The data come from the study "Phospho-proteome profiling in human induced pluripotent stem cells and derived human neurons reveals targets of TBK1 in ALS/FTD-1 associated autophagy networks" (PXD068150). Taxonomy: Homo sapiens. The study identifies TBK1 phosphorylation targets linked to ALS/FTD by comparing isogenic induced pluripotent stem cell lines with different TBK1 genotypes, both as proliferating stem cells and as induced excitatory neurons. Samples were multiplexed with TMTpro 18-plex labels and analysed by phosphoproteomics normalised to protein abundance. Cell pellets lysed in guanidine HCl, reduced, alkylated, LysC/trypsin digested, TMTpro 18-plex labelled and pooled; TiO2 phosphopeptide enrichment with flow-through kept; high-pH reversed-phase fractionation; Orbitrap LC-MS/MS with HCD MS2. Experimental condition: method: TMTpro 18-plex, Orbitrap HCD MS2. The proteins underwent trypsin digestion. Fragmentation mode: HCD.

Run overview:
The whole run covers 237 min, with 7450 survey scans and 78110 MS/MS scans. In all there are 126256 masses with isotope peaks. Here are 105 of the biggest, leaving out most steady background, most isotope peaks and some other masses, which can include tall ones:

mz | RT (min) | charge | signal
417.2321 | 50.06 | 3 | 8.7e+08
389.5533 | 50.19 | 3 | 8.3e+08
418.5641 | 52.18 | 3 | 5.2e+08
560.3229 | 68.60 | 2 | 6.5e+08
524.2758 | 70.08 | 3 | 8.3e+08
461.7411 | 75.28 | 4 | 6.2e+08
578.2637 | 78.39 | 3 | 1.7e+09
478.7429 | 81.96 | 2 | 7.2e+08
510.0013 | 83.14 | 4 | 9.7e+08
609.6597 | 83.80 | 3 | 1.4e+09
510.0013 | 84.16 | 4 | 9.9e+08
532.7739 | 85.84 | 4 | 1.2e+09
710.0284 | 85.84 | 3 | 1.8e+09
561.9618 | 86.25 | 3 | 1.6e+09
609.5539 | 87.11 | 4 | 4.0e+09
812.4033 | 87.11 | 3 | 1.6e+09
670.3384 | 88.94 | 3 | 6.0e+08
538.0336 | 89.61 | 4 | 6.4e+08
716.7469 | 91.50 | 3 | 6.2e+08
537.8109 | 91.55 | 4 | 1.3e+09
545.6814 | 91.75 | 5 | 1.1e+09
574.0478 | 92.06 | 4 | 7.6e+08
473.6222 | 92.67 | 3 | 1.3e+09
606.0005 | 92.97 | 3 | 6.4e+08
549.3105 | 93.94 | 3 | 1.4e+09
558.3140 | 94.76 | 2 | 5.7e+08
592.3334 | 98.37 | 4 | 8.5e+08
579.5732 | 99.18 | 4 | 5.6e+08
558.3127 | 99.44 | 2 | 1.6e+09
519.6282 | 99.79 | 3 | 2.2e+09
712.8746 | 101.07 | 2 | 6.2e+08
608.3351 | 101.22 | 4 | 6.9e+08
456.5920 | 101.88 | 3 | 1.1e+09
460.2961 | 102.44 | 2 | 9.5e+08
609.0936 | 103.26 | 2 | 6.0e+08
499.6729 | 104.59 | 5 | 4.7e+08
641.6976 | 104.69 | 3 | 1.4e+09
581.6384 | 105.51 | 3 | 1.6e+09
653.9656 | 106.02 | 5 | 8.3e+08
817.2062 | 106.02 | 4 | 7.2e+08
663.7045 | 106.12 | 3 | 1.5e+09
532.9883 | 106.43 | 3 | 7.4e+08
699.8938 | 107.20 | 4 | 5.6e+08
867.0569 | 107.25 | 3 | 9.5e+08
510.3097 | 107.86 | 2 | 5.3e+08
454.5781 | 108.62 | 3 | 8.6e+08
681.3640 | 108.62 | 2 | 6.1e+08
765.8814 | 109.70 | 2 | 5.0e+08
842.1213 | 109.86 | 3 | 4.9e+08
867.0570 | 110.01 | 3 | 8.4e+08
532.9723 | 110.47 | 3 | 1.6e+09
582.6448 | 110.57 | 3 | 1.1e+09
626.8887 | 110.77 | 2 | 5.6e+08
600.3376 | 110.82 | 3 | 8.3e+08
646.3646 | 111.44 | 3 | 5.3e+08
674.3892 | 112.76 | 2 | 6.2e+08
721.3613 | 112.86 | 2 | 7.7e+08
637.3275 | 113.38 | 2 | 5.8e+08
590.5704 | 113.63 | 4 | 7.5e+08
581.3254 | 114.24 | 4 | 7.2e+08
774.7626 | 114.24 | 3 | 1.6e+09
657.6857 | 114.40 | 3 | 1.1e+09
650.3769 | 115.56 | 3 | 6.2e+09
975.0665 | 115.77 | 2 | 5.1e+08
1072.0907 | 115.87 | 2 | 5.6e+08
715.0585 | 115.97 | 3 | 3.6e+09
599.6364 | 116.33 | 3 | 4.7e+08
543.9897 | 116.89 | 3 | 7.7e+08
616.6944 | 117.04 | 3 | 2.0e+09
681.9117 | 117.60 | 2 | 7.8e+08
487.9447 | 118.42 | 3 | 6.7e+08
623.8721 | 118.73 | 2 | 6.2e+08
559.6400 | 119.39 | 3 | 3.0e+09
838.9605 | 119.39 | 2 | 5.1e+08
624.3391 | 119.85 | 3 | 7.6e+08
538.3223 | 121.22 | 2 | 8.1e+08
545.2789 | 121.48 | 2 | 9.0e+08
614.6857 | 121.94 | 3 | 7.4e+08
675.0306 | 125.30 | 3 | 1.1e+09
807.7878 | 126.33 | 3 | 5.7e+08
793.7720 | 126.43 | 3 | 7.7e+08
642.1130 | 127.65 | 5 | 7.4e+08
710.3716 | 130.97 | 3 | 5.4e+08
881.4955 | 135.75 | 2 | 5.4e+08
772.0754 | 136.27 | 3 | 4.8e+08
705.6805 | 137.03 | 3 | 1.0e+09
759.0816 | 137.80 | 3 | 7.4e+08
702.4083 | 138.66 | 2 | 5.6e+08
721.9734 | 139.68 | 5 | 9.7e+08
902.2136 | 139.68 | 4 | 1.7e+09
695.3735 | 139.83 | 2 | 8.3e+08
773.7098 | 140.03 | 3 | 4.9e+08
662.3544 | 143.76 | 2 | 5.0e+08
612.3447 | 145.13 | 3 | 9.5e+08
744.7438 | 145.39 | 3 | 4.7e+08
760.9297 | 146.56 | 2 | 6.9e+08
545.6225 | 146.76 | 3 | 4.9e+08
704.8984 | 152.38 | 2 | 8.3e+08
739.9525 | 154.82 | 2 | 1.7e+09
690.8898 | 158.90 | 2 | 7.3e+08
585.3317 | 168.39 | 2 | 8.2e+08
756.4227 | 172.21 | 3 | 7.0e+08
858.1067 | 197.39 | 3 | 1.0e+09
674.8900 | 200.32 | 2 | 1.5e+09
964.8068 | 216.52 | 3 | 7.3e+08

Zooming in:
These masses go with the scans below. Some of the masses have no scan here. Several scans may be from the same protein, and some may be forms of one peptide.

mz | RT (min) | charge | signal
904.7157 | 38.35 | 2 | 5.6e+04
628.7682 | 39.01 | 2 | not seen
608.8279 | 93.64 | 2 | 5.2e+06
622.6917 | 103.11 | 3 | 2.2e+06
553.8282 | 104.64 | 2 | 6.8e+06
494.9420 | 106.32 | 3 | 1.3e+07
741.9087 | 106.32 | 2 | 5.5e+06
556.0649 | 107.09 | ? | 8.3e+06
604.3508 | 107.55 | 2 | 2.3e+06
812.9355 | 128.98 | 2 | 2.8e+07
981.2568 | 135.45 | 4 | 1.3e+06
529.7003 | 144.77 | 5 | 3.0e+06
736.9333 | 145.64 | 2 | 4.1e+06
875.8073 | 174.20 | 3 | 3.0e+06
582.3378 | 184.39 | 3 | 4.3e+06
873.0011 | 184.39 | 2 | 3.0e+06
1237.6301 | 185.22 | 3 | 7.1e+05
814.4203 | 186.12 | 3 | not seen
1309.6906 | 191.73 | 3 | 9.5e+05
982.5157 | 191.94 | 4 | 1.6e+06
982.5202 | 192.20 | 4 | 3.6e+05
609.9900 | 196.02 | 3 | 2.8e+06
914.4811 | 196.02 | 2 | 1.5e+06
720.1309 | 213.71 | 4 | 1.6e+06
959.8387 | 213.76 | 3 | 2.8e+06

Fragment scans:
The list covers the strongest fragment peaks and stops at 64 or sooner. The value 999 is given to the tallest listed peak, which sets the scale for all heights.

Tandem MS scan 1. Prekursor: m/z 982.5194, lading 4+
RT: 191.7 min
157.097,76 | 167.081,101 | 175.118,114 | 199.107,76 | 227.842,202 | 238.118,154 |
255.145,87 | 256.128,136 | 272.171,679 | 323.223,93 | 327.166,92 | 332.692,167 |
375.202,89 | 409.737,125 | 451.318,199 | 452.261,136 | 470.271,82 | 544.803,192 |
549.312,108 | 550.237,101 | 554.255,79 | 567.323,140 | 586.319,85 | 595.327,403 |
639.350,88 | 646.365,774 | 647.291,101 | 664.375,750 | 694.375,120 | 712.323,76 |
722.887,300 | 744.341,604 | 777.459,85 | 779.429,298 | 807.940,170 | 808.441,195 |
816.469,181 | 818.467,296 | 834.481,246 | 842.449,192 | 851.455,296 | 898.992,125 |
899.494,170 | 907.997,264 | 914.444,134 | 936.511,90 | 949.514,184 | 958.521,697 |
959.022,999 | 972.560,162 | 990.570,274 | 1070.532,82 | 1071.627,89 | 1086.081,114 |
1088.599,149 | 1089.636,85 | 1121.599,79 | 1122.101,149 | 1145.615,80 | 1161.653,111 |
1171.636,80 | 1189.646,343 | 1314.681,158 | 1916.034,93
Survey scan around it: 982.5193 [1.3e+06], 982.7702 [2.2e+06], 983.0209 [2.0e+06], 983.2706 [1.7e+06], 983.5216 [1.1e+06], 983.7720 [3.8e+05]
Ions assigned: internal VG (157.097), y1 (175.118), internal TP (199.107), internal PTG-H2O (238.118), y2-NH3 (255.145), internal PTG (256.128), y2 (272.171), internal PSAA (327.166), b4++ (409.737), y4-H3PO4 (452.261), b7++ (544.803), y5-H3PO4 (549.312), y4 (550.237), b8-H2O++ (586.319), b8++ (595.327), y6-H3PO4 (646.365), y5 (647.291), b10++ (694.375), b11++ (722.887), y6 (744.341), b12++ (779.429), b13++ (807.940), b13++ iso1 (808.441), y8-H3PO4 (816.469), b4 (818.467), b14-H2O++ (842.449), b14++ (851.455), b15-H2O++ (898.992), b15-H2O++ iso1 (899.494), b15++ (907.997), y8 (914.444), b16-H2O++ (949.514), b16++ (958.521), b16++ iso1 (959.022), y10-H3PO4 (972.560), y10 (1070.532), y11-H3PO4 (1071.627), b19++ (1086.081), b7 (1088.599), b20++ (1121.599), b20++ iso1 (1122.101), a8 (1161.653), b8-H2O (1171.636), b8 (1189.646), b25-NH3++ (1314.681), b16 (1916.034)
Plausible peptides:
1. (+304.21)-RLEDQAATPTGLGSLTPSAAGSTASLVGVGLPPPT(+79.97)PR (prob. 75%)
2. (+304.21)-RLEDQAATPTGLGSLTPSAAGSTAS(+79.97)LVGVGLPPPTPR (prob. 15%)
3. (+304.21)-RLEDQAATPTGLGSLTPSAAGS(+79.97)TASLVGVGLPPPTPR (prob. 5%)
The site of the modification is ambiguous.
From: KN motif and ankyrin repeat domain-containing protein 2 (KANK2, Q63ZY3)

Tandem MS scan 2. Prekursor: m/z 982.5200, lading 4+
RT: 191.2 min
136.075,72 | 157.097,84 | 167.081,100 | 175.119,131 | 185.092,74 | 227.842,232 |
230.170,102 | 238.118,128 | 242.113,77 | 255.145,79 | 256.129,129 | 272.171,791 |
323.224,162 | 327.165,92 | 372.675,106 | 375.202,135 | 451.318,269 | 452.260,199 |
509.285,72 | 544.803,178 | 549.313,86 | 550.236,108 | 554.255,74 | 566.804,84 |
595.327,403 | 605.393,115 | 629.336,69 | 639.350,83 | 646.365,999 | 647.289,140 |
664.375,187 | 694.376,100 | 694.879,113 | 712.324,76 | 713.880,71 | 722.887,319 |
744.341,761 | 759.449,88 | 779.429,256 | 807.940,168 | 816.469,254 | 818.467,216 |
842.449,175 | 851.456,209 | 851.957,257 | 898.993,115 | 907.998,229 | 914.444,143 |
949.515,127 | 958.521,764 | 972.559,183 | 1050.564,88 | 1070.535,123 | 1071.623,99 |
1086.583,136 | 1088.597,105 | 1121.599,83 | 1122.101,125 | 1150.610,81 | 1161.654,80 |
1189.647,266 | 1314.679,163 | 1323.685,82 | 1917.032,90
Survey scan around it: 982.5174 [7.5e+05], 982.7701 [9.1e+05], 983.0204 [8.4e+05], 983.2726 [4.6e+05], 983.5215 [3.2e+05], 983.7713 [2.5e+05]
Ions assigned: internal VG (157.097), internal PS-H2O (167.081), y1 (175.119), internal PS (185.092), internal PTG-H2O (238.118), y2-NH3 (255.145), internal PTG (256.129), y2 (272.171), internal PSAA (327.165), y6++ (372.675), y4-H3PO4 (452.260), b6++ (509.285), b7++ (544.803), y5-H3PO4 (549.313), y4 (550.236), b8++ (595.327), y6-H3PO4 (646.365), y5 (647.289), b10++ (694.376), b10++ iso1 (694.879), b11-H2O++ (713.880), b11++ (722.887), y6 (744.341), y7-H3PO4 (759.449), b12++ (779.429), b13++ (807.940), y8-H3PO4 (816.469), b4 (818.467), b14-H2O++ (842.449), b14++ (851.456), b14++ iso1 (851.957), b15-H2O++ (898.993), b15++ (907.998), y8 (914.444), b16-H2O++ (949.515), b16++ (958.521), y10-H3PO4 (972.559), b18++ (1050.564), y10 (1070.535), y11-H3PO4 (1071.623), b7 (1088.597), b20++ (1121.599), b20++ iso1 (1122.101), a8 (1161.654), b8 (1189.647), b25-NH3++ (1314.679)
Plausible peptides:
1. (+304.21)-RLEDQAATPTGLGSLTPSAAGSTASLVGVGLPPPT(+79.97)PR (prob. 99%)
From: KN motif and ankyrin repeat domain-containing protein 2 (KANK2, Q63ZY3)

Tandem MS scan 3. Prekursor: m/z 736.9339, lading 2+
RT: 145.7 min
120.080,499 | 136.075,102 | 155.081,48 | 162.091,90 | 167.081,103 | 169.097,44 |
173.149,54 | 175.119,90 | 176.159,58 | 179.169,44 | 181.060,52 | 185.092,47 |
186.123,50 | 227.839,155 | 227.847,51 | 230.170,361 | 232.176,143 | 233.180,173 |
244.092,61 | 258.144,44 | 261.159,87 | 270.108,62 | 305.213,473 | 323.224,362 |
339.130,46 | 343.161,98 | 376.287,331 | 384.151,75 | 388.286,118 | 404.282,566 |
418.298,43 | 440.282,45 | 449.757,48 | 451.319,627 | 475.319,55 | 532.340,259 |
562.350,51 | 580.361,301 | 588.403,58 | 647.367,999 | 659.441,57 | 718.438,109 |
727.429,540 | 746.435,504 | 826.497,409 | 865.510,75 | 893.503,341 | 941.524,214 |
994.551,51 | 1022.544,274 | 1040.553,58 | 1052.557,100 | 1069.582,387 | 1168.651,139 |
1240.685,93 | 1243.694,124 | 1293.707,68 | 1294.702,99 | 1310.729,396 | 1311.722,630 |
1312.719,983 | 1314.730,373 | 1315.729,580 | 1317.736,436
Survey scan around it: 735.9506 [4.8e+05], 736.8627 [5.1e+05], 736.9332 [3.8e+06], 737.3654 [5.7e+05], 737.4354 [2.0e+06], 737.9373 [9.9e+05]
Ions assigned: immonium F (120.080), internal QD (244.092), cleaved tag (305.213), internal QDV (343.161), a1 (376.287), b1 (404.282), y1 (451.319), b2 (532.340), y2-H2O (562.350), y2 (580.361), b3 (647.367), a4 (718.438), y3 (727.429), b4 (746.435), y4 (826.497), a5 (865.510), b5 (893.503), y5 (941.524), a6 (994.551), b6 (1022.544), y6-NH3 (1052.557), y6 (1069.582)
Plausible peptides:
1. (+304.21)-VQDVFEK(+304.21) (prob. 99%)
From: Voltage-dependent calcium channel subunit alpha-2/delta-2 (CACNA2D2, Q9NY47)

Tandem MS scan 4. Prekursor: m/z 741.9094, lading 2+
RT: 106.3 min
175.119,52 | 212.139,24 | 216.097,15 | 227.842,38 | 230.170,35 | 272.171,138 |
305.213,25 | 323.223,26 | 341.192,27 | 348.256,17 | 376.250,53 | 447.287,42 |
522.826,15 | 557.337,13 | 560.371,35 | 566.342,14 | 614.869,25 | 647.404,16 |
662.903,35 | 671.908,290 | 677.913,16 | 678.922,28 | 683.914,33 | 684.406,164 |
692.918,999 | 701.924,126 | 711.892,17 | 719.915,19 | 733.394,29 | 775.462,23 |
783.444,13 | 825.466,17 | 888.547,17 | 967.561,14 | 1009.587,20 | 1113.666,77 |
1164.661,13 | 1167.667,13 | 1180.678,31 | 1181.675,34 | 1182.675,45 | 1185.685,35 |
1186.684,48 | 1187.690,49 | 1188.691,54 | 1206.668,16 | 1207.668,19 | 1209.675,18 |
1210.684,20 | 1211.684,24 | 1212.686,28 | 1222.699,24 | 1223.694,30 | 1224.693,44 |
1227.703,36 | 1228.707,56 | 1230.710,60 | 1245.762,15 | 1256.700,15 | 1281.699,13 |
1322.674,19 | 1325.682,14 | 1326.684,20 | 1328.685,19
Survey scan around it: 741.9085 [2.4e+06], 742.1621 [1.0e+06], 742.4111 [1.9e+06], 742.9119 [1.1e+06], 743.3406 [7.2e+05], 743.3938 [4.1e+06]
Ions assigned: y1 (175.119), internal SQ (216.097), y2 (272.171), cleaved tag (305.213), y3-H3PO4 (341.192), a1 (348.256), b1 (376.250), b2 (447.287), b7++ (522.826), b8-H3PO4++ (557.337), b3 (560.371), b4 (647.404), prec-H3PO4++ (692.918), prec-NH3++ (733.394), b5 (775.462), y7-H3PO4 (825.466), b6 (888.547), y9-H3PO4 (1009.587), b8-H3PO4 (1113.666)
Plausible peptides:
1. (+304.21)-AAISQLRS(+79.97)PR (prob. 99%)
From: Serine/threonine-protein kinase OSR1 (OXSR1, O95747)

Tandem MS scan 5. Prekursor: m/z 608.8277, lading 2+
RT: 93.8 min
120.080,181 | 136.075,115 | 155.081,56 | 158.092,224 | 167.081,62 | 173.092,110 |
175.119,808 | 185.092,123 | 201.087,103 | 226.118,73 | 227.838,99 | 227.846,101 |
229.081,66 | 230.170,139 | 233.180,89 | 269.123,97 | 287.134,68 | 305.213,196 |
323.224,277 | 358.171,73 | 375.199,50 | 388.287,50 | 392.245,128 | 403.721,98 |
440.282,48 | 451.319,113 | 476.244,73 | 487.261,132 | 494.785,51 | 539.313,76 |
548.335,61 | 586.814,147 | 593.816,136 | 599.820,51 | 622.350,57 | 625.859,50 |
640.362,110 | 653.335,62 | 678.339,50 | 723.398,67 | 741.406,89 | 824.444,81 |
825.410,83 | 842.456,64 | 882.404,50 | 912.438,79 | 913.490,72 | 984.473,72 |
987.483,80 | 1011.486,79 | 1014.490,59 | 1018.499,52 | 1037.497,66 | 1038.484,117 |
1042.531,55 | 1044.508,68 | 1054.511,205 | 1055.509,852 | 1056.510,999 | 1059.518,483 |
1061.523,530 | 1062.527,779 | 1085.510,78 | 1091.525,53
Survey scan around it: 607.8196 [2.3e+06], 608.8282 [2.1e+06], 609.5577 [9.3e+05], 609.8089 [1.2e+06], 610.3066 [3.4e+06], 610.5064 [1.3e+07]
Ions assigned: immonium Y (136.075), y1-NH3 (158.092), y1 (175.119), y2-NH3 (287.134), cleaved tag (305.213), a1 (440.282), b2 (539.313), prec-H2O++ (599.820), b3-H2O (622.350), b3 (640.362), y6 (678.339), b6 (913.490), b7 (1042.531)
Plausible peptides:
1. (+304.21)-YATSVSER (prob. 70%)
2. none of these (prob. 30%)
From: Rab11 family-interacting protein 1 (RAB11FIP1, Q6WKZ4), if the peptide is right

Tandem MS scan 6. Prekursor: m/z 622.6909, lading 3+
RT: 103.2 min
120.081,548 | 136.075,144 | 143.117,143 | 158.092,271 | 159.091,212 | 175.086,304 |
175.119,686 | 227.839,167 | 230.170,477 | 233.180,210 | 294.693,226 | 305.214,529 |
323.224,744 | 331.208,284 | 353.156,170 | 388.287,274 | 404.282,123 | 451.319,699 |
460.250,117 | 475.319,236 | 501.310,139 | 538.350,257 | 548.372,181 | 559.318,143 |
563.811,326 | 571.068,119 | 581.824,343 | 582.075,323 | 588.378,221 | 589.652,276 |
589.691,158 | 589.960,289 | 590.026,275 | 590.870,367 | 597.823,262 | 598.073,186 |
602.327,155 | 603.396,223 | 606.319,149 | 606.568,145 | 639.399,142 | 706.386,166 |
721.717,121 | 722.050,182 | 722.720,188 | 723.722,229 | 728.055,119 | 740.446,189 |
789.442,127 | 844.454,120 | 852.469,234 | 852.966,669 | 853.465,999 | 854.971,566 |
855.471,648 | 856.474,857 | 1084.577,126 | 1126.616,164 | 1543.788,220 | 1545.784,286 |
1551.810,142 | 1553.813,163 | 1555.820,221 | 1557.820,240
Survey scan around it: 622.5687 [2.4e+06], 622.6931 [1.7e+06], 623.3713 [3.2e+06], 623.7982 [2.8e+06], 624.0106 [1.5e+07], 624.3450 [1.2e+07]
Ions assigned: cleaved tag (305.214), y1 (451.319), b2-NH3 (501.310), y2 (538.350), b8++ (563.811), y3 (639.399), y4 (740.446), y5 (855.471), b8 (1126.616)
Plausible peptides:
1. (+304.21)-RGPPGLEDTTSK(+304.21) (prob. 90%)
From: Ubiquitin carboxyl-terminal hydrolase 19 (USP19, O94966)

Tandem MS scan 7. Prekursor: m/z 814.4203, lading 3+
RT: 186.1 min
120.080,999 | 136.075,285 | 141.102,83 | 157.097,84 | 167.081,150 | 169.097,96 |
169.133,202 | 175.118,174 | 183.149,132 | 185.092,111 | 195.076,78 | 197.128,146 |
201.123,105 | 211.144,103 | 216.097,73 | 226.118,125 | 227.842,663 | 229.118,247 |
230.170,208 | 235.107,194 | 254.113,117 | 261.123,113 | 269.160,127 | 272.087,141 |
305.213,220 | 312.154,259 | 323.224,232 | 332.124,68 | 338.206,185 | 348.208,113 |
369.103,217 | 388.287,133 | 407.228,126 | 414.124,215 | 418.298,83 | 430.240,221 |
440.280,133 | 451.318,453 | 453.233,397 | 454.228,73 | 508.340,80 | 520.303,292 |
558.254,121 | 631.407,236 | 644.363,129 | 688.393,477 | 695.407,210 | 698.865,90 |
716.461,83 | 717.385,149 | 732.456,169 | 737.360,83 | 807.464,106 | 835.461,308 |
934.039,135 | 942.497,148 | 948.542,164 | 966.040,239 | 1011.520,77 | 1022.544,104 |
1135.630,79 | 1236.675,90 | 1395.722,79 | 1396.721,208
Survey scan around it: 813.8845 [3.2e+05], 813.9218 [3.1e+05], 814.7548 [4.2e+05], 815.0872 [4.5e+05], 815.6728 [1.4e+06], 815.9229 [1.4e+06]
Ions assigned: immonium F (120.080), y1 (175.118), cleaved tag (305.213), y4 (430.240), b3 (520.303), b5 (688.393), y7 (717.385), a6 (807.464), b6 (835.461), y9 (942.497), b7 (948.542), y10-H3PO4 (1011.520), y14-H3PO4 (1395.722)
Plausible peptides:
1. (+304.21)-GGTPAFLPSSLS(+79.97)PQSSLPASR (prob. 75%)
2. none of these (prob. 25%)
From: PDZ and LIM domain protein 2 (PDLIM2, Q96JY6), if the peptide is right

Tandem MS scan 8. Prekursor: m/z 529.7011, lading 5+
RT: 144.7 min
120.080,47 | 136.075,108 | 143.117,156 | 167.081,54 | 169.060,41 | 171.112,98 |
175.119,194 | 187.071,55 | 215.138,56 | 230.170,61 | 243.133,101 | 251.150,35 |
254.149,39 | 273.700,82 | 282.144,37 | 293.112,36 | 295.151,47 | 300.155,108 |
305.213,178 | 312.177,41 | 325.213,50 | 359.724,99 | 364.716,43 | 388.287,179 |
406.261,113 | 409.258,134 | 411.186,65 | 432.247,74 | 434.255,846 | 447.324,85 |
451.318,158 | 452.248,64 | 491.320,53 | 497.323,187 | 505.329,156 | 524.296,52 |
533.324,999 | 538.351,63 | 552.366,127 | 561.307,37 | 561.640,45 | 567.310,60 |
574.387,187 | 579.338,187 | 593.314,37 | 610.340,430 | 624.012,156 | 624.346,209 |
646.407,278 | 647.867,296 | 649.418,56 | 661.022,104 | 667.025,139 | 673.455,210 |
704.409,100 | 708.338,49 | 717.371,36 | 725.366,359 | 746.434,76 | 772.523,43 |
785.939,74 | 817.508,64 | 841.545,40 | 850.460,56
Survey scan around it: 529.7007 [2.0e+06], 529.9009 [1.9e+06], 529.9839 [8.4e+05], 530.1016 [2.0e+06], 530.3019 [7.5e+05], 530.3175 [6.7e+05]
Ions assigned: immonium Y (136.075), internal GL-CO (143.117), internal EG-H2O (169.060), internal GL (171.112), y1 (175.119), internal EG (187.071), internal LE-CO (215.138), internal LE (243.133), internal LH (251.150), internal LEG-H2O (282.144), internal EY (293.112), y2-NH3 (295.151), internal LEG (300.155), cleaved tag (305.213), y2 (312.177), a1 (406.261), y8+++ (432.247), b1 (434.255), a2 (505.329), y10+++ (524.296), b2 (533.324), y11+++ (567.310), y7++ (579.338), y5-NH3 (593.314), y5 (610.340), y13+++ (624.012), y13+++ iso1 (624.346), b3 (646.407), y8++ (647.867), y14+++ (667.025), y9++ (704.409), y6-NH3 (708.338), y6 (725.366), y10++ (785.939), y11++ (850.460)
Plausible peptides:
1. (+304.21)-EVLEGLEYLHK(+304.21)N(+0.98)GQIHR (prob. 99%)
From: Serine/threonine-protein kinase OSR1 (OXSR1, O95747)

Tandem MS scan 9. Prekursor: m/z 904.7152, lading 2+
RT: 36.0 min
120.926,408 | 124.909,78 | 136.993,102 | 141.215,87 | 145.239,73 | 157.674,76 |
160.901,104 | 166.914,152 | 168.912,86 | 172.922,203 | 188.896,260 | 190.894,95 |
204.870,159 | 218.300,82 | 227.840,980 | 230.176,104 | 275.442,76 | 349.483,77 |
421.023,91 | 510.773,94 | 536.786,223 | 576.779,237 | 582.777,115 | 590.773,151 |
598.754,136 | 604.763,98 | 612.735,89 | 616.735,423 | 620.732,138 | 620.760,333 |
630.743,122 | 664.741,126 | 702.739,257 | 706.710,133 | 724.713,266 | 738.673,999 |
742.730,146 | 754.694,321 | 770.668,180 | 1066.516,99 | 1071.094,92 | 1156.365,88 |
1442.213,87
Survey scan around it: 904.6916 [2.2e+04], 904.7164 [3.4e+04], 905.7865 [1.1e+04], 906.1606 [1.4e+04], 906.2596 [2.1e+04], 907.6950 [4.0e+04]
Ions assigned: none made
Plausible peptides: no confident match

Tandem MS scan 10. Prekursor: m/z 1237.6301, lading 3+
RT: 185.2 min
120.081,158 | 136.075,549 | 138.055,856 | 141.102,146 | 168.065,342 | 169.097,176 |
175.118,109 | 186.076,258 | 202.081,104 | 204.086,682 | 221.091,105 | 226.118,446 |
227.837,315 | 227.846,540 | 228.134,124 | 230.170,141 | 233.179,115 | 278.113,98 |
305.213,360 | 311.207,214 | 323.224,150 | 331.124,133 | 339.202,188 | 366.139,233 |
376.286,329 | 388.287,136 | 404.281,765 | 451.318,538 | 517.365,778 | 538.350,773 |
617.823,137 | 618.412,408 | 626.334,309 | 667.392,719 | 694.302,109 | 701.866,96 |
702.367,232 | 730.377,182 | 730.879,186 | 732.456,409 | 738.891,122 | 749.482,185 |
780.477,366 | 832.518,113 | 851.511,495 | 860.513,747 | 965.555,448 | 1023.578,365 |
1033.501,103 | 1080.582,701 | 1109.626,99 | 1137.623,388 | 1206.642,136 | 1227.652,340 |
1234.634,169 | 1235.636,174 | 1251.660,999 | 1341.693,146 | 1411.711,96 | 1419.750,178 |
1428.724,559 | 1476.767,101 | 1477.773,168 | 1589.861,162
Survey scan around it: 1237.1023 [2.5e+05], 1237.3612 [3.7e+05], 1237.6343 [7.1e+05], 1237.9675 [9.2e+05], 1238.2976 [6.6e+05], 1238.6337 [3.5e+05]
Ions assigned: immonium F (120.081), immonium Y (136.075), internal PA-CO (141.102), internal PA (169.097), internal SN (202.081), internal PAG (226.118), internal NI (228.134), internal YN (278.113), cleaved tag (305.213), internal SEN (331.124), internal PAGL (339.202), a1 (376.286), b1 (404.281), y1 (451.318), b2 (517.365), y2 (538.350), b3 (618.412), y3 (667.392), b4 (732.456), y4 (780.477), a5 (832.518), y5 (851.511), b5 (860.513), y6 (965.555), b6 (1023.578), y7 (1080.582), a7 (1109.626), b7 (1137.623), y8 (1227.652), b8-NH3 (1234.634), b8-NH3 iso1 (1235.636), b8 (1251.660), y9 (1341.693), b10 (1419.750), y10 (1428.724), b11 (1476.767), b11 iso1 (1477.773), b12 (1589.861)
Plausible peptides:
1. (+304.21)-VITNQYNNPAGLYSSENISNFN(+0.98)NALESK(+304.21) (prob. 90%)
2. (+304.21)-VITNQYNNPAGLYSSENISNFNN(+0.98)ALESK(+304.21) (prob. 5%)
The site of the modification is ambiguous.
From: PDZ and LIM domain protein 1 (PDLIM1, O00151)

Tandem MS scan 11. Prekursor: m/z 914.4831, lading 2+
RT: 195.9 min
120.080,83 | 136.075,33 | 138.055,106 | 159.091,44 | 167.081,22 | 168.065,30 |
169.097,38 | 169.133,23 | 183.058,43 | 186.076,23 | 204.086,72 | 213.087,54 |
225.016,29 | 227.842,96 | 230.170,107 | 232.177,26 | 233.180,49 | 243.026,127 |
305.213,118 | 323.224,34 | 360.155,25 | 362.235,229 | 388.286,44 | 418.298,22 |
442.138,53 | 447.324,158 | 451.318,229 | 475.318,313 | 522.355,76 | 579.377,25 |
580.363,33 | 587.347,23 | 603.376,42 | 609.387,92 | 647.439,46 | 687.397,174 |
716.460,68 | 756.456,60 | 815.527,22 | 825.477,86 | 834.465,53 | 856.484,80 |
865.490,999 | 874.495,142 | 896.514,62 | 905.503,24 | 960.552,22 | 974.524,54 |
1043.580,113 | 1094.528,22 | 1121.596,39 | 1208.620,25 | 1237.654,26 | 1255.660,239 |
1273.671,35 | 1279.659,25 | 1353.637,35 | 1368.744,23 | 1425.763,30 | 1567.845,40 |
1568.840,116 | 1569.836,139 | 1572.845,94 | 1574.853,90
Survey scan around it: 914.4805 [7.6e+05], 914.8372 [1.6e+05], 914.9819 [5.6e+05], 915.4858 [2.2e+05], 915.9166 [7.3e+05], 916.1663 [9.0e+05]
Ions assigned: immonium F (120.080), internal PD (213.087), cleaved tag (305.213), internal PDF (360.155), b1 (362.235), a2 (447.324), y1 (451.318), b2 (475.318), y2 (522.355), y3 (609.387), b4 (687.397), y4 (756.456), y5-H3PO4 (825.477), b5 (834.465), prec-H3PO4++ (865.490), y6-H3PO4 (896.514), b6 (905.503), b7-H3PO4 (974.524), y7-H3PO4 (1043.580), b8-H3PO4 (1121.596), b9-H3PO4 (1208.620), y9-H3PO4 (1255.660), b10-H3PO4 (1279.659), y9 (1353.637), y10-H3PO4 (1368.744)
Plausible peptides:
1. (+304.21)-GLPDFAS(+79.97)FSAK(+304.21) (prob. 99%)
From: Peroxisomal 2,4-dienoyl-CoA reductase [(3E)-enoyl-CoA-producing] (DECR2, Q9NUI1)

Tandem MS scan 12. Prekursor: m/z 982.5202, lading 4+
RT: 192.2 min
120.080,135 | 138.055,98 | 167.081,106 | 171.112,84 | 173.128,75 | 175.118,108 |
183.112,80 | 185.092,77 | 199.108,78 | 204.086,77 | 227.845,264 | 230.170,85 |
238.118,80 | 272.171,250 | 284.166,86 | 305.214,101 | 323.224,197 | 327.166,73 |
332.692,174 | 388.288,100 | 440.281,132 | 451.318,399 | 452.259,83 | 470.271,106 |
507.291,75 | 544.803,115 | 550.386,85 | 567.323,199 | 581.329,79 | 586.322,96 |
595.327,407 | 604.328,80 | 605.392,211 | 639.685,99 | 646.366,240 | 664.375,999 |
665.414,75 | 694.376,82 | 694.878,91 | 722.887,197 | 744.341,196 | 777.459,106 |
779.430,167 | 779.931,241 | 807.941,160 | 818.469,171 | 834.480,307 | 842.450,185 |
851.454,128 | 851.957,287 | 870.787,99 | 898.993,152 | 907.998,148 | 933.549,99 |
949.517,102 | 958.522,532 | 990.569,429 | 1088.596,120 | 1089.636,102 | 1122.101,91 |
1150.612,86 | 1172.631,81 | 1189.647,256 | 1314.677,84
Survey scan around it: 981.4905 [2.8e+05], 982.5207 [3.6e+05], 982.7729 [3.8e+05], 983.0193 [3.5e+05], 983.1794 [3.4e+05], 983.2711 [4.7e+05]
Ions assigned: internal PS-H2O (167.081), internal GL (171.112), y1 (175.118), internal PS (185.092), internal TP (199.108), y2 (272.171), y5++ (284.166), cleaved tag (305.214), internal PSAA (327.166), y6++ (332.692), y4-H2O (452.259), y4 (470.271), b7++ (544.803), y5 (567.323), b8-H2O++ (586.322), b8++ (595.327), y6-H2O (646.366), y6 (664.375), b10++ (694.376), b10++ iso1 (694.878), b11++ (722.887), y7 (777.459), b12++ (779.430), b12++ iso1 (779.931), b13++ (807.941), b4 (818.469), y8 (834.480), b14-H2O++ (842.450), b14++ (851.454), b15-H2O++ (898.993), b15++ (907.998), y9 (933.549), b16-H2O++ (949.517), b16++ (958.522), y10 (990.569), b7 (1088.596), y11 (1089.636), b8 (1189.647)
Plausible peptides:
1. (+304.21)-RLEDQAATPTGLGSLTPSAAGSTAS(+79.97)LVGVGLPPPTPR (prob. 30%)
2. (+304.21)-RLEDQAATPTGLGSLTPSAAGS(+79.97)TASLVGVGLPPPTPR (prob. 25%)
3. (+304.21)-RLEDQAATPTGLGSLTPS(+79.97)AAGSTASLVGVGLPPPTPR (prob. 15%)
4. (+304.21)-RLEDQAATPTGLGSLTPSAAGST(+79.97)ASLVGVGLPPPTPR (prob. 10%)
5. none of these (prob. 20%)
The site of the modification is ambiguous.
From: KN motif and ankyrin repeat domain-containing protein 2 (KANK2, Q63ZY3), if the peptide is right

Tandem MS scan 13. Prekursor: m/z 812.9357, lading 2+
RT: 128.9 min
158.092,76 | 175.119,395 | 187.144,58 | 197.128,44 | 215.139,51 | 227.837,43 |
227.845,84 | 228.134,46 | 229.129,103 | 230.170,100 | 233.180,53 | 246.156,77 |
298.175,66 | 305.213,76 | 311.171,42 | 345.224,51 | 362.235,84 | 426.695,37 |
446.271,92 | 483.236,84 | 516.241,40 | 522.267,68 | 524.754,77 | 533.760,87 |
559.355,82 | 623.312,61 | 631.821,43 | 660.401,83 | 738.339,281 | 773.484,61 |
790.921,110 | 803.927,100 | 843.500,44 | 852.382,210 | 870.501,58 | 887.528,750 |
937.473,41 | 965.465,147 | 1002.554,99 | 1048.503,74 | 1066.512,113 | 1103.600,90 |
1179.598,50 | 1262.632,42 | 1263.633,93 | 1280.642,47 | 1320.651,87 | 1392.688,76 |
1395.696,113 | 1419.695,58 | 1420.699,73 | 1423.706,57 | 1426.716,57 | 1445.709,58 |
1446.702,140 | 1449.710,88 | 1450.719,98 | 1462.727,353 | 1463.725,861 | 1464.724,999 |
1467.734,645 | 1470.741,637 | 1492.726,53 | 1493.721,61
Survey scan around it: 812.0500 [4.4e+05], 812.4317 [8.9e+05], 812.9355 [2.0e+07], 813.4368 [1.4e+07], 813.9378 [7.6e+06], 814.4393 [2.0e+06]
Ions assigned: y1-NH3 (158.092), y1 (175.119), y2-NH3 (229.129), y2 (246.156), cleaved tag (305.213), y3 (345.224), b1 (362.235), y4 (446.271), b2 (522.267), y5 (559.355), b3 (623.312), y6 (660.401), b4 (738.339), y7 (773.484), prec-H2O++ (803.927), b5 (852.382), y8-NH3 (870.501), y8 (887.528), a6 (937.473), b6 (965.465), y9 (1002.554), b7-H2O (1048.503), b7 (1066.512), y10 (1103.600), b8 (1179.598), b9-H2O (1262.632), y11 (1263.633), b9 (1280.642)
Plausible peptides:
1. (+304.21)-GC(+57.02)TDNLTLTVAR (prob. 99%)
From: PDZ and LIM domain protein 1 (PDLIM1, O00151)

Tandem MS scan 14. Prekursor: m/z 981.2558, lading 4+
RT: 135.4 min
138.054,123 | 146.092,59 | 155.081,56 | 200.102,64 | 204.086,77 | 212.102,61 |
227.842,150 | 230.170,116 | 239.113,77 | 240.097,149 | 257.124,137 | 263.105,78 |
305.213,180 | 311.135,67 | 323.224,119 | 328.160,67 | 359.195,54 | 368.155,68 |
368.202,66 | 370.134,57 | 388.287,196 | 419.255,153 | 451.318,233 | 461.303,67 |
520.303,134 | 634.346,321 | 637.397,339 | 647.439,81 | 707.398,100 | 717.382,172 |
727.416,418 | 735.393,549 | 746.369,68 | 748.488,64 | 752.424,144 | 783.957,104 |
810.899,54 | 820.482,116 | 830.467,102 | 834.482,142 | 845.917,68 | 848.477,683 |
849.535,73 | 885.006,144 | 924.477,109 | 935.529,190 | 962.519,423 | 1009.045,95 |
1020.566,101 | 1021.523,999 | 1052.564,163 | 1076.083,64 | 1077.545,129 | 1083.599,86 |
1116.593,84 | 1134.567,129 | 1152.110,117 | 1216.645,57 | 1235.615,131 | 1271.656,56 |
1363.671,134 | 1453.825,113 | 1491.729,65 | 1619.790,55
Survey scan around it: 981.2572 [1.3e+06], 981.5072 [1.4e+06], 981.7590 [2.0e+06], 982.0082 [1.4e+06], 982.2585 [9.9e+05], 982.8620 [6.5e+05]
Ions assigned: internal PG (155.081), internal QA (200.102), internal QQ (257.124), cleaved tag (305.213), internal QQA (328.160), y3-NH3++ (368.202), b1 (419.255), y1 (451.318), b2 (520.303), b3 (634.346), y2 (637.397), internal TIK(+304.21) (647.439), a4 (707.398), b4-H2O (717.382), y7++ (727.416), b4 (735.393), internal TTIK(+304.21) (748.488), y3 (752.424), y8++ (783.957), a5 (820.482), b5-H2O (830.467), y9++ (834.482), b5 (848.477), y10++ (885.006), y5 (924.477), y11++ (935.529), b6 (962.519), y12++ (1009.045), y13-CH4SO++ (1020.566), y6 (1021.523), y13++ (1052.564), b7 (1077.545), y14++ (1116.593), b8 (1134.567), y15++ (1152.110), b9 (1235.615), y17-NH3++ (1271.656), b10 (1363.671), y7 (1453.825), b11 (1491.729), b12 (1619.790)
Plausible peptides:
1. (+304.21)-NTNTINN(+0.98)GTQQQAQSM(+15.99)TTTIK(+304.21)PGDDWK(+304.21) (prob. 99%)
From: Probable ATP-dependent RNA helicase DDX6 (DDX6, P26196)

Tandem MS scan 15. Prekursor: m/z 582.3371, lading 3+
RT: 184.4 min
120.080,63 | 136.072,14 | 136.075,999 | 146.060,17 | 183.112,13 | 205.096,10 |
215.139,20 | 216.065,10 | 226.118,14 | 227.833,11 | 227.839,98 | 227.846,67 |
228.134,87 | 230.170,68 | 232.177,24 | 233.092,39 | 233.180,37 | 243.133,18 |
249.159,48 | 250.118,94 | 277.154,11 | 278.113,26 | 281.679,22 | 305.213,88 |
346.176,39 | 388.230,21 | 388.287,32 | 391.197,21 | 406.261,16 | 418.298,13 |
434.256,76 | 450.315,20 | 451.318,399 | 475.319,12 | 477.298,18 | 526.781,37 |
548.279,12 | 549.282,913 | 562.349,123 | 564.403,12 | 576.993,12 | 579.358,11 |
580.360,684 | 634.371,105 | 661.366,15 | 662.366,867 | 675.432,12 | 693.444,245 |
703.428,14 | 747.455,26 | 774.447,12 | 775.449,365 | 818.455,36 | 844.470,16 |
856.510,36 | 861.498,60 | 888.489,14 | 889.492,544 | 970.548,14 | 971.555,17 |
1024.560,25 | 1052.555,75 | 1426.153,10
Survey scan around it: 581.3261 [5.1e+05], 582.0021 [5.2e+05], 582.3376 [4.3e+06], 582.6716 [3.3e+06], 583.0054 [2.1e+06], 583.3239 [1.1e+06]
Ions assigned: immonium Y (136.075), internal LE-CO (215.139), internal LN (228.134), internal LE (243.133), internal YL-CO (249.159), internal NY-CO (250.118), internal YL (277.154), internal NY (278.113), y2-H2O++ (281.679), cleaved tag (305.213), internal LNY (391.197), a1 (406.261), b1 (434.256), y1 (451.318), b2 (549.282), y2-H2O (562.349), y2 (580.360), a3 (634.371), b3 (662.366), y3-H2O (675.432), y3 (693.444), a4 (747.455), b4 (775.449), y4 (856.510), a5 (861.498), b5 (889.492), y5 (970.548), a6 (1024.560), b6 (1052.555)
Plausible peptides:
1. (+304.21)-EDILNYLEK(+304.21) (prob. 99%)
From: Lipoamide acyltransferase component of branched-chain alpha-keto acid dehydrogenase complex, mitochondrial (DBT, P11182)

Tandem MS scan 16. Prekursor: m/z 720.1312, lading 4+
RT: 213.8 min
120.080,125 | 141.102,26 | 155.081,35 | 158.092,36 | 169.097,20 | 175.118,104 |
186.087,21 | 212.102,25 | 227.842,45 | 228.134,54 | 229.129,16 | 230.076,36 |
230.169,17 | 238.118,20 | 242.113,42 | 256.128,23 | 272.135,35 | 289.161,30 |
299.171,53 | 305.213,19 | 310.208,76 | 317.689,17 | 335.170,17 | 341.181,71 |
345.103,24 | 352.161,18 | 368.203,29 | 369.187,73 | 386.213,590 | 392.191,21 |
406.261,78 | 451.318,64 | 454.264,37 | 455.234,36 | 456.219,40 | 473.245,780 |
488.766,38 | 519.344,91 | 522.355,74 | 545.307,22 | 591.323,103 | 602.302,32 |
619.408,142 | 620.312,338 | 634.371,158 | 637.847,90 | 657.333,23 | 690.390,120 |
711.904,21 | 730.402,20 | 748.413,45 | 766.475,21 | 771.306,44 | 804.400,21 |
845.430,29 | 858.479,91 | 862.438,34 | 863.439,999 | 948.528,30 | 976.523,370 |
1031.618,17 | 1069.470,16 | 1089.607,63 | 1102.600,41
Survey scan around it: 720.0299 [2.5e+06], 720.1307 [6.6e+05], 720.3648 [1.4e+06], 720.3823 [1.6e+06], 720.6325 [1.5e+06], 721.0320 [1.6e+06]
Ions assigned: immonium F (120.080), b2 (242.113), cleaved tag (305.213), y3++ (310.208), b3 (341.181), y1 (451.318), b4 (454.264), y2 (522.355), b5 (591.323), y3 (619.408), b6 (690.390), y12-H3PO4++ (711.904), y4 (766.475), b8 (858.479), y7 (1031.618), b10 (1102.600)
Plausible peptides:
1. (+42.01)-AQVLHVPAPFPGTPGPAS(+79.97)PPAFPAK(+304.21) (prob. 90%)
2. (+42.01)-AQVLHVPAPFPGT(+79.97)PGPASPPAFPAK(+304.21) (prob. 10%)
The site of the modification is ambiguous.
From: KN motif and ankyrin repeat domain-containing protein 2 (KANK2, Q63ZY3)

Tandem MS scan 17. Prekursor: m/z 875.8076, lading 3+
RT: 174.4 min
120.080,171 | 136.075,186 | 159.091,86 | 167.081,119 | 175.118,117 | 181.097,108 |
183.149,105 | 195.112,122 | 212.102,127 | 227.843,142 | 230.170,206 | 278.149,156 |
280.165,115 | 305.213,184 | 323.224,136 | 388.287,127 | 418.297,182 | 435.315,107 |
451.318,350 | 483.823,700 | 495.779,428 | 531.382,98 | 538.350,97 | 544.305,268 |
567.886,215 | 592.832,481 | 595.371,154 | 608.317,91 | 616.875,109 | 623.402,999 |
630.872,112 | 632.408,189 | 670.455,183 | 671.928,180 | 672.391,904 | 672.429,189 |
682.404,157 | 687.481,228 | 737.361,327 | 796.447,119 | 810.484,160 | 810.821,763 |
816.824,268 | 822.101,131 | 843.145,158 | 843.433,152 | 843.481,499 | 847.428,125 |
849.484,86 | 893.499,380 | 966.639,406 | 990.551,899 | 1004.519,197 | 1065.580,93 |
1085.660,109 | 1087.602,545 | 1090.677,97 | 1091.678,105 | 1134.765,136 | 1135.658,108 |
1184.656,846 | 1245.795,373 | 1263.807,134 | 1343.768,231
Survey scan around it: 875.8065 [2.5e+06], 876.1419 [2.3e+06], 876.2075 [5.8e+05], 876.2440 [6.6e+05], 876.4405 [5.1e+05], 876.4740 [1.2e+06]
Ions assigned: internal PP (195.112), internal PN (212.102), cleaved tag (305.213), b1 (418.297), y1 (451.318), b6-H3PO4++ (483.823), y7++ (495.779), b2 (531.382), y2 (538.350), y8++ (544.305), y9++ (592.832), y3 (595.371), b8++ (630.872), b3-NH3 (670.455), b9-H3PO4++ (672.391), y4 (682.404), b3 (687.481), y5 (796.447), prec-H3PO4+++ (843.145), y6 (893.499), b6-H3PO4 (966.639), y7 (990.551), y8 (1087.602), y9 (1184.656), b9-H3PO4 (1343.768)
Plausible peptides:
1. (+304.21)-LLRPLS(+79.97)PVT(+79.97)PPPPNSGSK(+304.21) (prob. 99%)
From: Histone-lysine N-methyltransferase SETD5 (SETD5, Q9C0A6)

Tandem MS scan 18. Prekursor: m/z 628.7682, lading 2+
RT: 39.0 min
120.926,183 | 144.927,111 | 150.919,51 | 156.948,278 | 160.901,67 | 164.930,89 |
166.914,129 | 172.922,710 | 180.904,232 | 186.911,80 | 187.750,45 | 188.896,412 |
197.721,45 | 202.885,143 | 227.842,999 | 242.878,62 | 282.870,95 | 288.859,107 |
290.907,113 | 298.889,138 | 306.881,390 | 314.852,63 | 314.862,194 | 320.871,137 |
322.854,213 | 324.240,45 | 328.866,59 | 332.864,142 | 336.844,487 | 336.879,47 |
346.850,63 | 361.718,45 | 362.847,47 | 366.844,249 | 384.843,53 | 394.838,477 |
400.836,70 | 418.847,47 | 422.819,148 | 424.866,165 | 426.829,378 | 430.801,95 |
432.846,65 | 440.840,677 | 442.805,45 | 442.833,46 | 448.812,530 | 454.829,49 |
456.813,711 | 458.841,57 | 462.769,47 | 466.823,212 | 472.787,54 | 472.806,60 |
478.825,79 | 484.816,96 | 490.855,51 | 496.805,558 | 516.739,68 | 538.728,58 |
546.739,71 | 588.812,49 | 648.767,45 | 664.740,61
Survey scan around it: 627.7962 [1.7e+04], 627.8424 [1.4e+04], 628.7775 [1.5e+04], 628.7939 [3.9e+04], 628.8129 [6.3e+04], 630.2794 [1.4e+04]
Ions assigned: none made
Plausible peptides: unassigned

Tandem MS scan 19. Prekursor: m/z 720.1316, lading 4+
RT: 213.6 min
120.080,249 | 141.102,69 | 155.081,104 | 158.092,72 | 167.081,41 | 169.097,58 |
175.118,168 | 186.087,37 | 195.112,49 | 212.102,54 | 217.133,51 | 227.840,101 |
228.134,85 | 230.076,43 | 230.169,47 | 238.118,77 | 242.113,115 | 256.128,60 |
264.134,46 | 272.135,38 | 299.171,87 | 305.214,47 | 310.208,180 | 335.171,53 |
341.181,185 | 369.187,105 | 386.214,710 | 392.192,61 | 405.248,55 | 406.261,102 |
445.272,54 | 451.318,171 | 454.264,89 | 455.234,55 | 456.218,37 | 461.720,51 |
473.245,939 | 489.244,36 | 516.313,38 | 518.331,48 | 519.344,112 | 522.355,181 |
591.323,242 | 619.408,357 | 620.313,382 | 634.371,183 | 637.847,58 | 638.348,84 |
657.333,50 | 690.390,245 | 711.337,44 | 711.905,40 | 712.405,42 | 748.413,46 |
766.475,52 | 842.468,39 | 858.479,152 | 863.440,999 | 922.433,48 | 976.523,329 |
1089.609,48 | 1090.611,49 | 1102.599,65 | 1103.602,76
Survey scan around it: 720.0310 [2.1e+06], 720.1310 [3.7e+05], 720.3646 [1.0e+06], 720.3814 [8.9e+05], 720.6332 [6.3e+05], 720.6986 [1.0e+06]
The same precursor as scan 16 and at about the same time. The peaks in common include scan 16's b6, b8, b10, y1, y2, y3, y3++ and y4.
Ions assigned: immonium F (120.080), internal PGT-H2O (238.118), b2 (242.113), internal PGT (256.128), cleaved tag (305.214), y3++ (310.208), b3 (341.181), y1 (451.318), b4 (454.264), y7++ (516.313), y2 (522.355), b5 (591.323), y3 (619.408), b6 (690.390), y12-H3PO4++ (711.905), y12-H3PO4++ iso1 (712.405), y4 (766.475), b8 (858.479), b10 (1102.599), b10 iso1 (1103.602)
Plausible peptides:
1. (+42.01)-AQVLHVPAPFPGTPGPAS(+79.97)PPAFPAK(+304.21) (prob. 80%)
2. (+42.01)-AQVLHVPAPFPGT(+79.97)PGPASPPAFPAK(+304.21) (prob. 20%)
The site of the modification is ambiguous.
From: KN motif and ankyrin repeat domain-containing protein 2 (KANK2, Q63ZY3)

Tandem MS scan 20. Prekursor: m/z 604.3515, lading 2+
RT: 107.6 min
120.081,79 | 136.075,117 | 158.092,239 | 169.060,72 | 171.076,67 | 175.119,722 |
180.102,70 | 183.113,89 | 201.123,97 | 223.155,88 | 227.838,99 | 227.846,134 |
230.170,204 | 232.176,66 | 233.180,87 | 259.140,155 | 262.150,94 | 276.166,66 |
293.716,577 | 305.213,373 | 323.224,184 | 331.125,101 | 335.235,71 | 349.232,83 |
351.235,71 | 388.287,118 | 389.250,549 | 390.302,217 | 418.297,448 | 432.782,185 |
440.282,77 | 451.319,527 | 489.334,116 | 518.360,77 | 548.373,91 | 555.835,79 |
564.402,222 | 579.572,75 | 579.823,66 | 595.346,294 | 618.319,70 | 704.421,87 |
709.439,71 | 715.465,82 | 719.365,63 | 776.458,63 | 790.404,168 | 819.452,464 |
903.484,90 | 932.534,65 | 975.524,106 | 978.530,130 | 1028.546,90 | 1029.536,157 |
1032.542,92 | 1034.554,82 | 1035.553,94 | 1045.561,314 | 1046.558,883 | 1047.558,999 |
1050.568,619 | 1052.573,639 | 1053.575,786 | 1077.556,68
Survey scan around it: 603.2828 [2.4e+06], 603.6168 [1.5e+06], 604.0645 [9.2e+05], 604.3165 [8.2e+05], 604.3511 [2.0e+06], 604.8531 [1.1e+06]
Ions assigned: y1-NH3 (158.092), y1 (175.119), y2-NH3 (259.140), y2 (276.166), cleaved tag (305.213), internal TGGD (331.125), y3 (389.250), a1 (390.302), b1 (418.297), b2 (489.334), prec-H2O++ (595.346), y6 (618.319), b5 (704.421), y7 (719.365), y8 (790.404), b6 (819.452), b7 (932.534)
Plausible peptides:
1. (+304.21)-LATGGDITR (prob. 99%)
From: Serine/threonine-protein kinase OSR1 (OXSR1, O95747)

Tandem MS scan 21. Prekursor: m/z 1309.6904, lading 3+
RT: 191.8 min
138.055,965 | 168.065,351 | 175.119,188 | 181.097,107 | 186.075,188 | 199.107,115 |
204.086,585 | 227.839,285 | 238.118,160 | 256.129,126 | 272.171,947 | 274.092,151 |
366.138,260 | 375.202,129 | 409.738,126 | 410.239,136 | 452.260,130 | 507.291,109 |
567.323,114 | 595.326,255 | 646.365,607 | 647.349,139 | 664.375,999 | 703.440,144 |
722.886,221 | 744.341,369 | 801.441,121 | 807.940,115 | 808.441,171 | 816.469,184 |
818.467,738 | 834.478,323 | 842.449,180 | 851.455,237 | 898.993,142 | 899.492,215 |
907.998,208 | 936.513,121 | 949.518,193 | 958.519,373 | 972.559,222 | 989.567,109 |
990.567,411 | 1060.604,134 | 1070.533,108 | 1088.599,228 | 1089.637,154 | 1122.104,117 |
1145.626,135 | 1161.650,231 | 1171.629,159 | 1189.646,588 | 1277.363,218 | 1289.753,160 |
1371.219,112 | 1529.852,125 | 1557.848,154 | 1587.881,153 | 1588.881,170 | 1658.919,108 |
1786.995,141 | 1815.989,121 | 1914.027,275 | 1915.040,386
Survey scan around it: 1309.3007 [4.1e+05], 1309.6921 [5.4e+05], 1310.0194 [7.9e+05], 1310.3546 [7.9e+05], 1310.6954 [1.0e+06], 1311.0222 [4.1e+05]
Same neutral mass as scan 2, at another charge. A modification may sit on another residue here, which would move the fragments between the two sites. Recurring here: that scan's b8++, b11++, b13++, b14++, b15++, b16++, y1 and y2.
Ions assigned: y1 (175.119), internal TP-H2O (181.097), internal TP (199.107), internal PTG-H2O (238.118), internal PTG (256.129), y2 (272.171), b4++ (409.738), y4-H2O (452.260), y5 (567.323), b8++ (595.326), y6-H2O (646.365), y6-NH3 (647.349), y6 (664.375), b3 (703.440), b11++ (722.886), b4-NH3 (801.441), b13++ (807.940), b13++ iso1 (808.441), y8-H2O (816.469), b4 (818.467), y8 (834.478), b14-H2O++ (842.449), b14++ (851.455), b15-H2O++ (898.993), b15-NH3++ (899.492), b15++ (907.998), b16-H2O++ (949.518), b16++ (958.519), y10-H2O (972.559), y10 (990.567), a7 (1060.604), b7 (1088.599), y11 (1089.637), a8 (1161.650), b8-H2O (1171.629), b8 (1189.646), y13 (1289.753), a12 (1529.852), b12 (1557.848), y17-H3PO4 (1587.881), y17-H3PO4 iso1 (1588.881), y18-H3PO4 (1658.919), y21-H3PO4 (1914.027), y21-H3PO4 iso1 (1915.040)
Plausible peptides:
1. (+304.21)-RLEDQAATPTGLGSLTPSAAGS(+79.97)TASLVGVGLPPPTPR (prob. 50%)
2. (+304.21)-RLEDQAATPTGLGSLTPSAAGST(+79.97)ASLVGVGLPPPTPR (prob. 40%)
3. (+304.21)-RLEDQAATPTGLGSLTPSAAGSTAS(+79.97)LVGVGLPPPTPR (prob. 5%)
The site of the modification is ambiguous.
From: KN motif and ankyrin repeat domain-containing protein 2 (KANK2, Q63ZY3)

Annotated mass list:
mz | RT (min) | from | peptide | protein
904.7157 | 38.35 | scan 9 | not assigned | -
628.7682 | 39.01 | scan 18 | not assigned | -
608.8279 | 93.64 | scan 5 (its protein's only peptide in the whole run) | (+304.21)-YATSVSER (uncertain) | RAB11FIP1, if the peptide is right (rests on one peptide)
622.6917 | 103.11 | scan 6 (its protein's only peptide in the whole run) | (+304.21)-RGPPGLEDTTSK(+304.21) | USP19 (rests on one peptide)
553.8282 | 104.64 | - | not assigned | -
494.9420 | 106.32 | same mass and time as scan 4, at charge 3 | (+304.21)-AAISQLRS(+79.97)PR | OXSR1
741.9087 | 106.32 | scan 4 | (+304.21)-AAISQLRS(+79.97)PR | OXSR1
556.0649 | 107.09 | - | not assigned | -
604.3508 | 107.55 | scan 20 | (+304.21)-LATGGDITR | OXSR1
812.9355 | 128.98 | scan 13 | (+304.21)-GC(+57.02)TDNLTLTVAR | PDLIM1
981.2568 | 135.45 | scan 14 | (+304.21)-NTNTINN(+0.98)GTQQQAQSM(+15.99)TTTIK(+304.21)PGDDWK(+304.21) | DDX6
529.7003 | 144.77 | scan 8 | (+304.21)-EVLEGLEYLHK(+304.21)N(+0.98)GQIHR | OXSR1
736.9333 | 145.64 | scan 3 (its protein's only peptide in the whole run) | (+304.21)-VQDVFEK(+304.21) | CACNA2D2 (rests on one peptide)
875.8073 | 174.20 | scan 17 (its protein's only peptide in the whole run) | (+304.21)-LLRPLS(+79.97)PVT(+79.97)PPPPNSGSK(+304.21) | SETD5 (rests on one peptide)
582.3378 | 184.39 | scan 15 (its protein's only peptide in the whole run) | (+304.21)-EDILNYLEK(+304.21) | DBT (rests on one peptide)
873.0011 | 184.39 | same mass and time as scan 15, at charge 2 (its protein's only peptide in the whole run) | (+304.21)-EDILNYLEK(+304.21) | DBT (rests on one peptide)
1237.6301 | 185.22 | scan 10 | (+304.21)-VITNQYNNPAGLYSSENISNFN(+0.98)NALESK(+304.21) (site uncertain) | PDLIM1
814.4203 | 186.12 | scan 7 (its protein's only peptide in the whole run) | (+304.21)-GGTPAFLPSSLS(+79.97)PQSSLPASR (uncertain) | PDLIM2, if the peptide is right (rests on one peptide)
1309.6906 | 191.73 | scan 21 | (+304.21)-RLEDQAATPTGLGSLTPSAAGS(+79.97)TASLVGVGLPPPTPR (site uncertain) | KANK2
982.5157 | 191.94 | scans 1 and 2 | (+304.21)-RLEDQAATPTGLGSLTPSAAGSTASLVGVGLPPPT(+79.97)PR | KANK2
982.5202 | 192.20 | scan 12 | (+304.21)-RLEDQAATPTGLGSLTPSAAGSTAS(+79.97)LVGVGLPPPTPR (only a guess) | KANK2, if the peptide is right
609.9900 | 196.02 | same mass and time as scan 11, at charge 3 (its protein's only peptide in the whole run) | (+304.21)-GLPDFAS(+79.97)FSAK(+304.21) | DECR2 (rests on one peptide)
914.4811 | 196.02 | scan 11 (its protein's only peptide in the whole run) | (+304.21)-GLPDFAS(+79.97)FSAK(+304.21) | DECR2 (rests on one peptide)
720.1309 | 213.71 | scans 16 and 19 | (+42.01)-AQVLHVPAPFPGTPGPAS(+79.97)PPAFPAK(+304.21) (site uncertain) | KANK2
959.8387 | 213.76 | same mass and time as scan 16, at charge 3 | (+42.01)-AQVLHVPAPFPGTPGPAS(+79.97)PPAFPAK(+304.21) (site uncertain) | KANK2

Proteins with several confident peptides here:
- Scans 1, 2, 16, 19 and 21: 2 peptides of KN motif and ankyrin repeat domain-containing protein 2 (KANK2, Q63ZY3). These scans cover residues 2-26 and 134-170 of its 851 residues. Scan 12 may belong here too.
- Scans 4, 8 and 20: 3 peptides of Serine/threonine-protein kinase OSR1 (OXSR1, O95747). These scans cover residues 129-145, 171-179 and 352-361 of its 527 residues.
- Scans 10 and 13: 2 peptides of PDZ and LIM domain protein 1 (PDLIM1, O00151). These scans cover residues 72-83 and 139-166 of its 329 residues.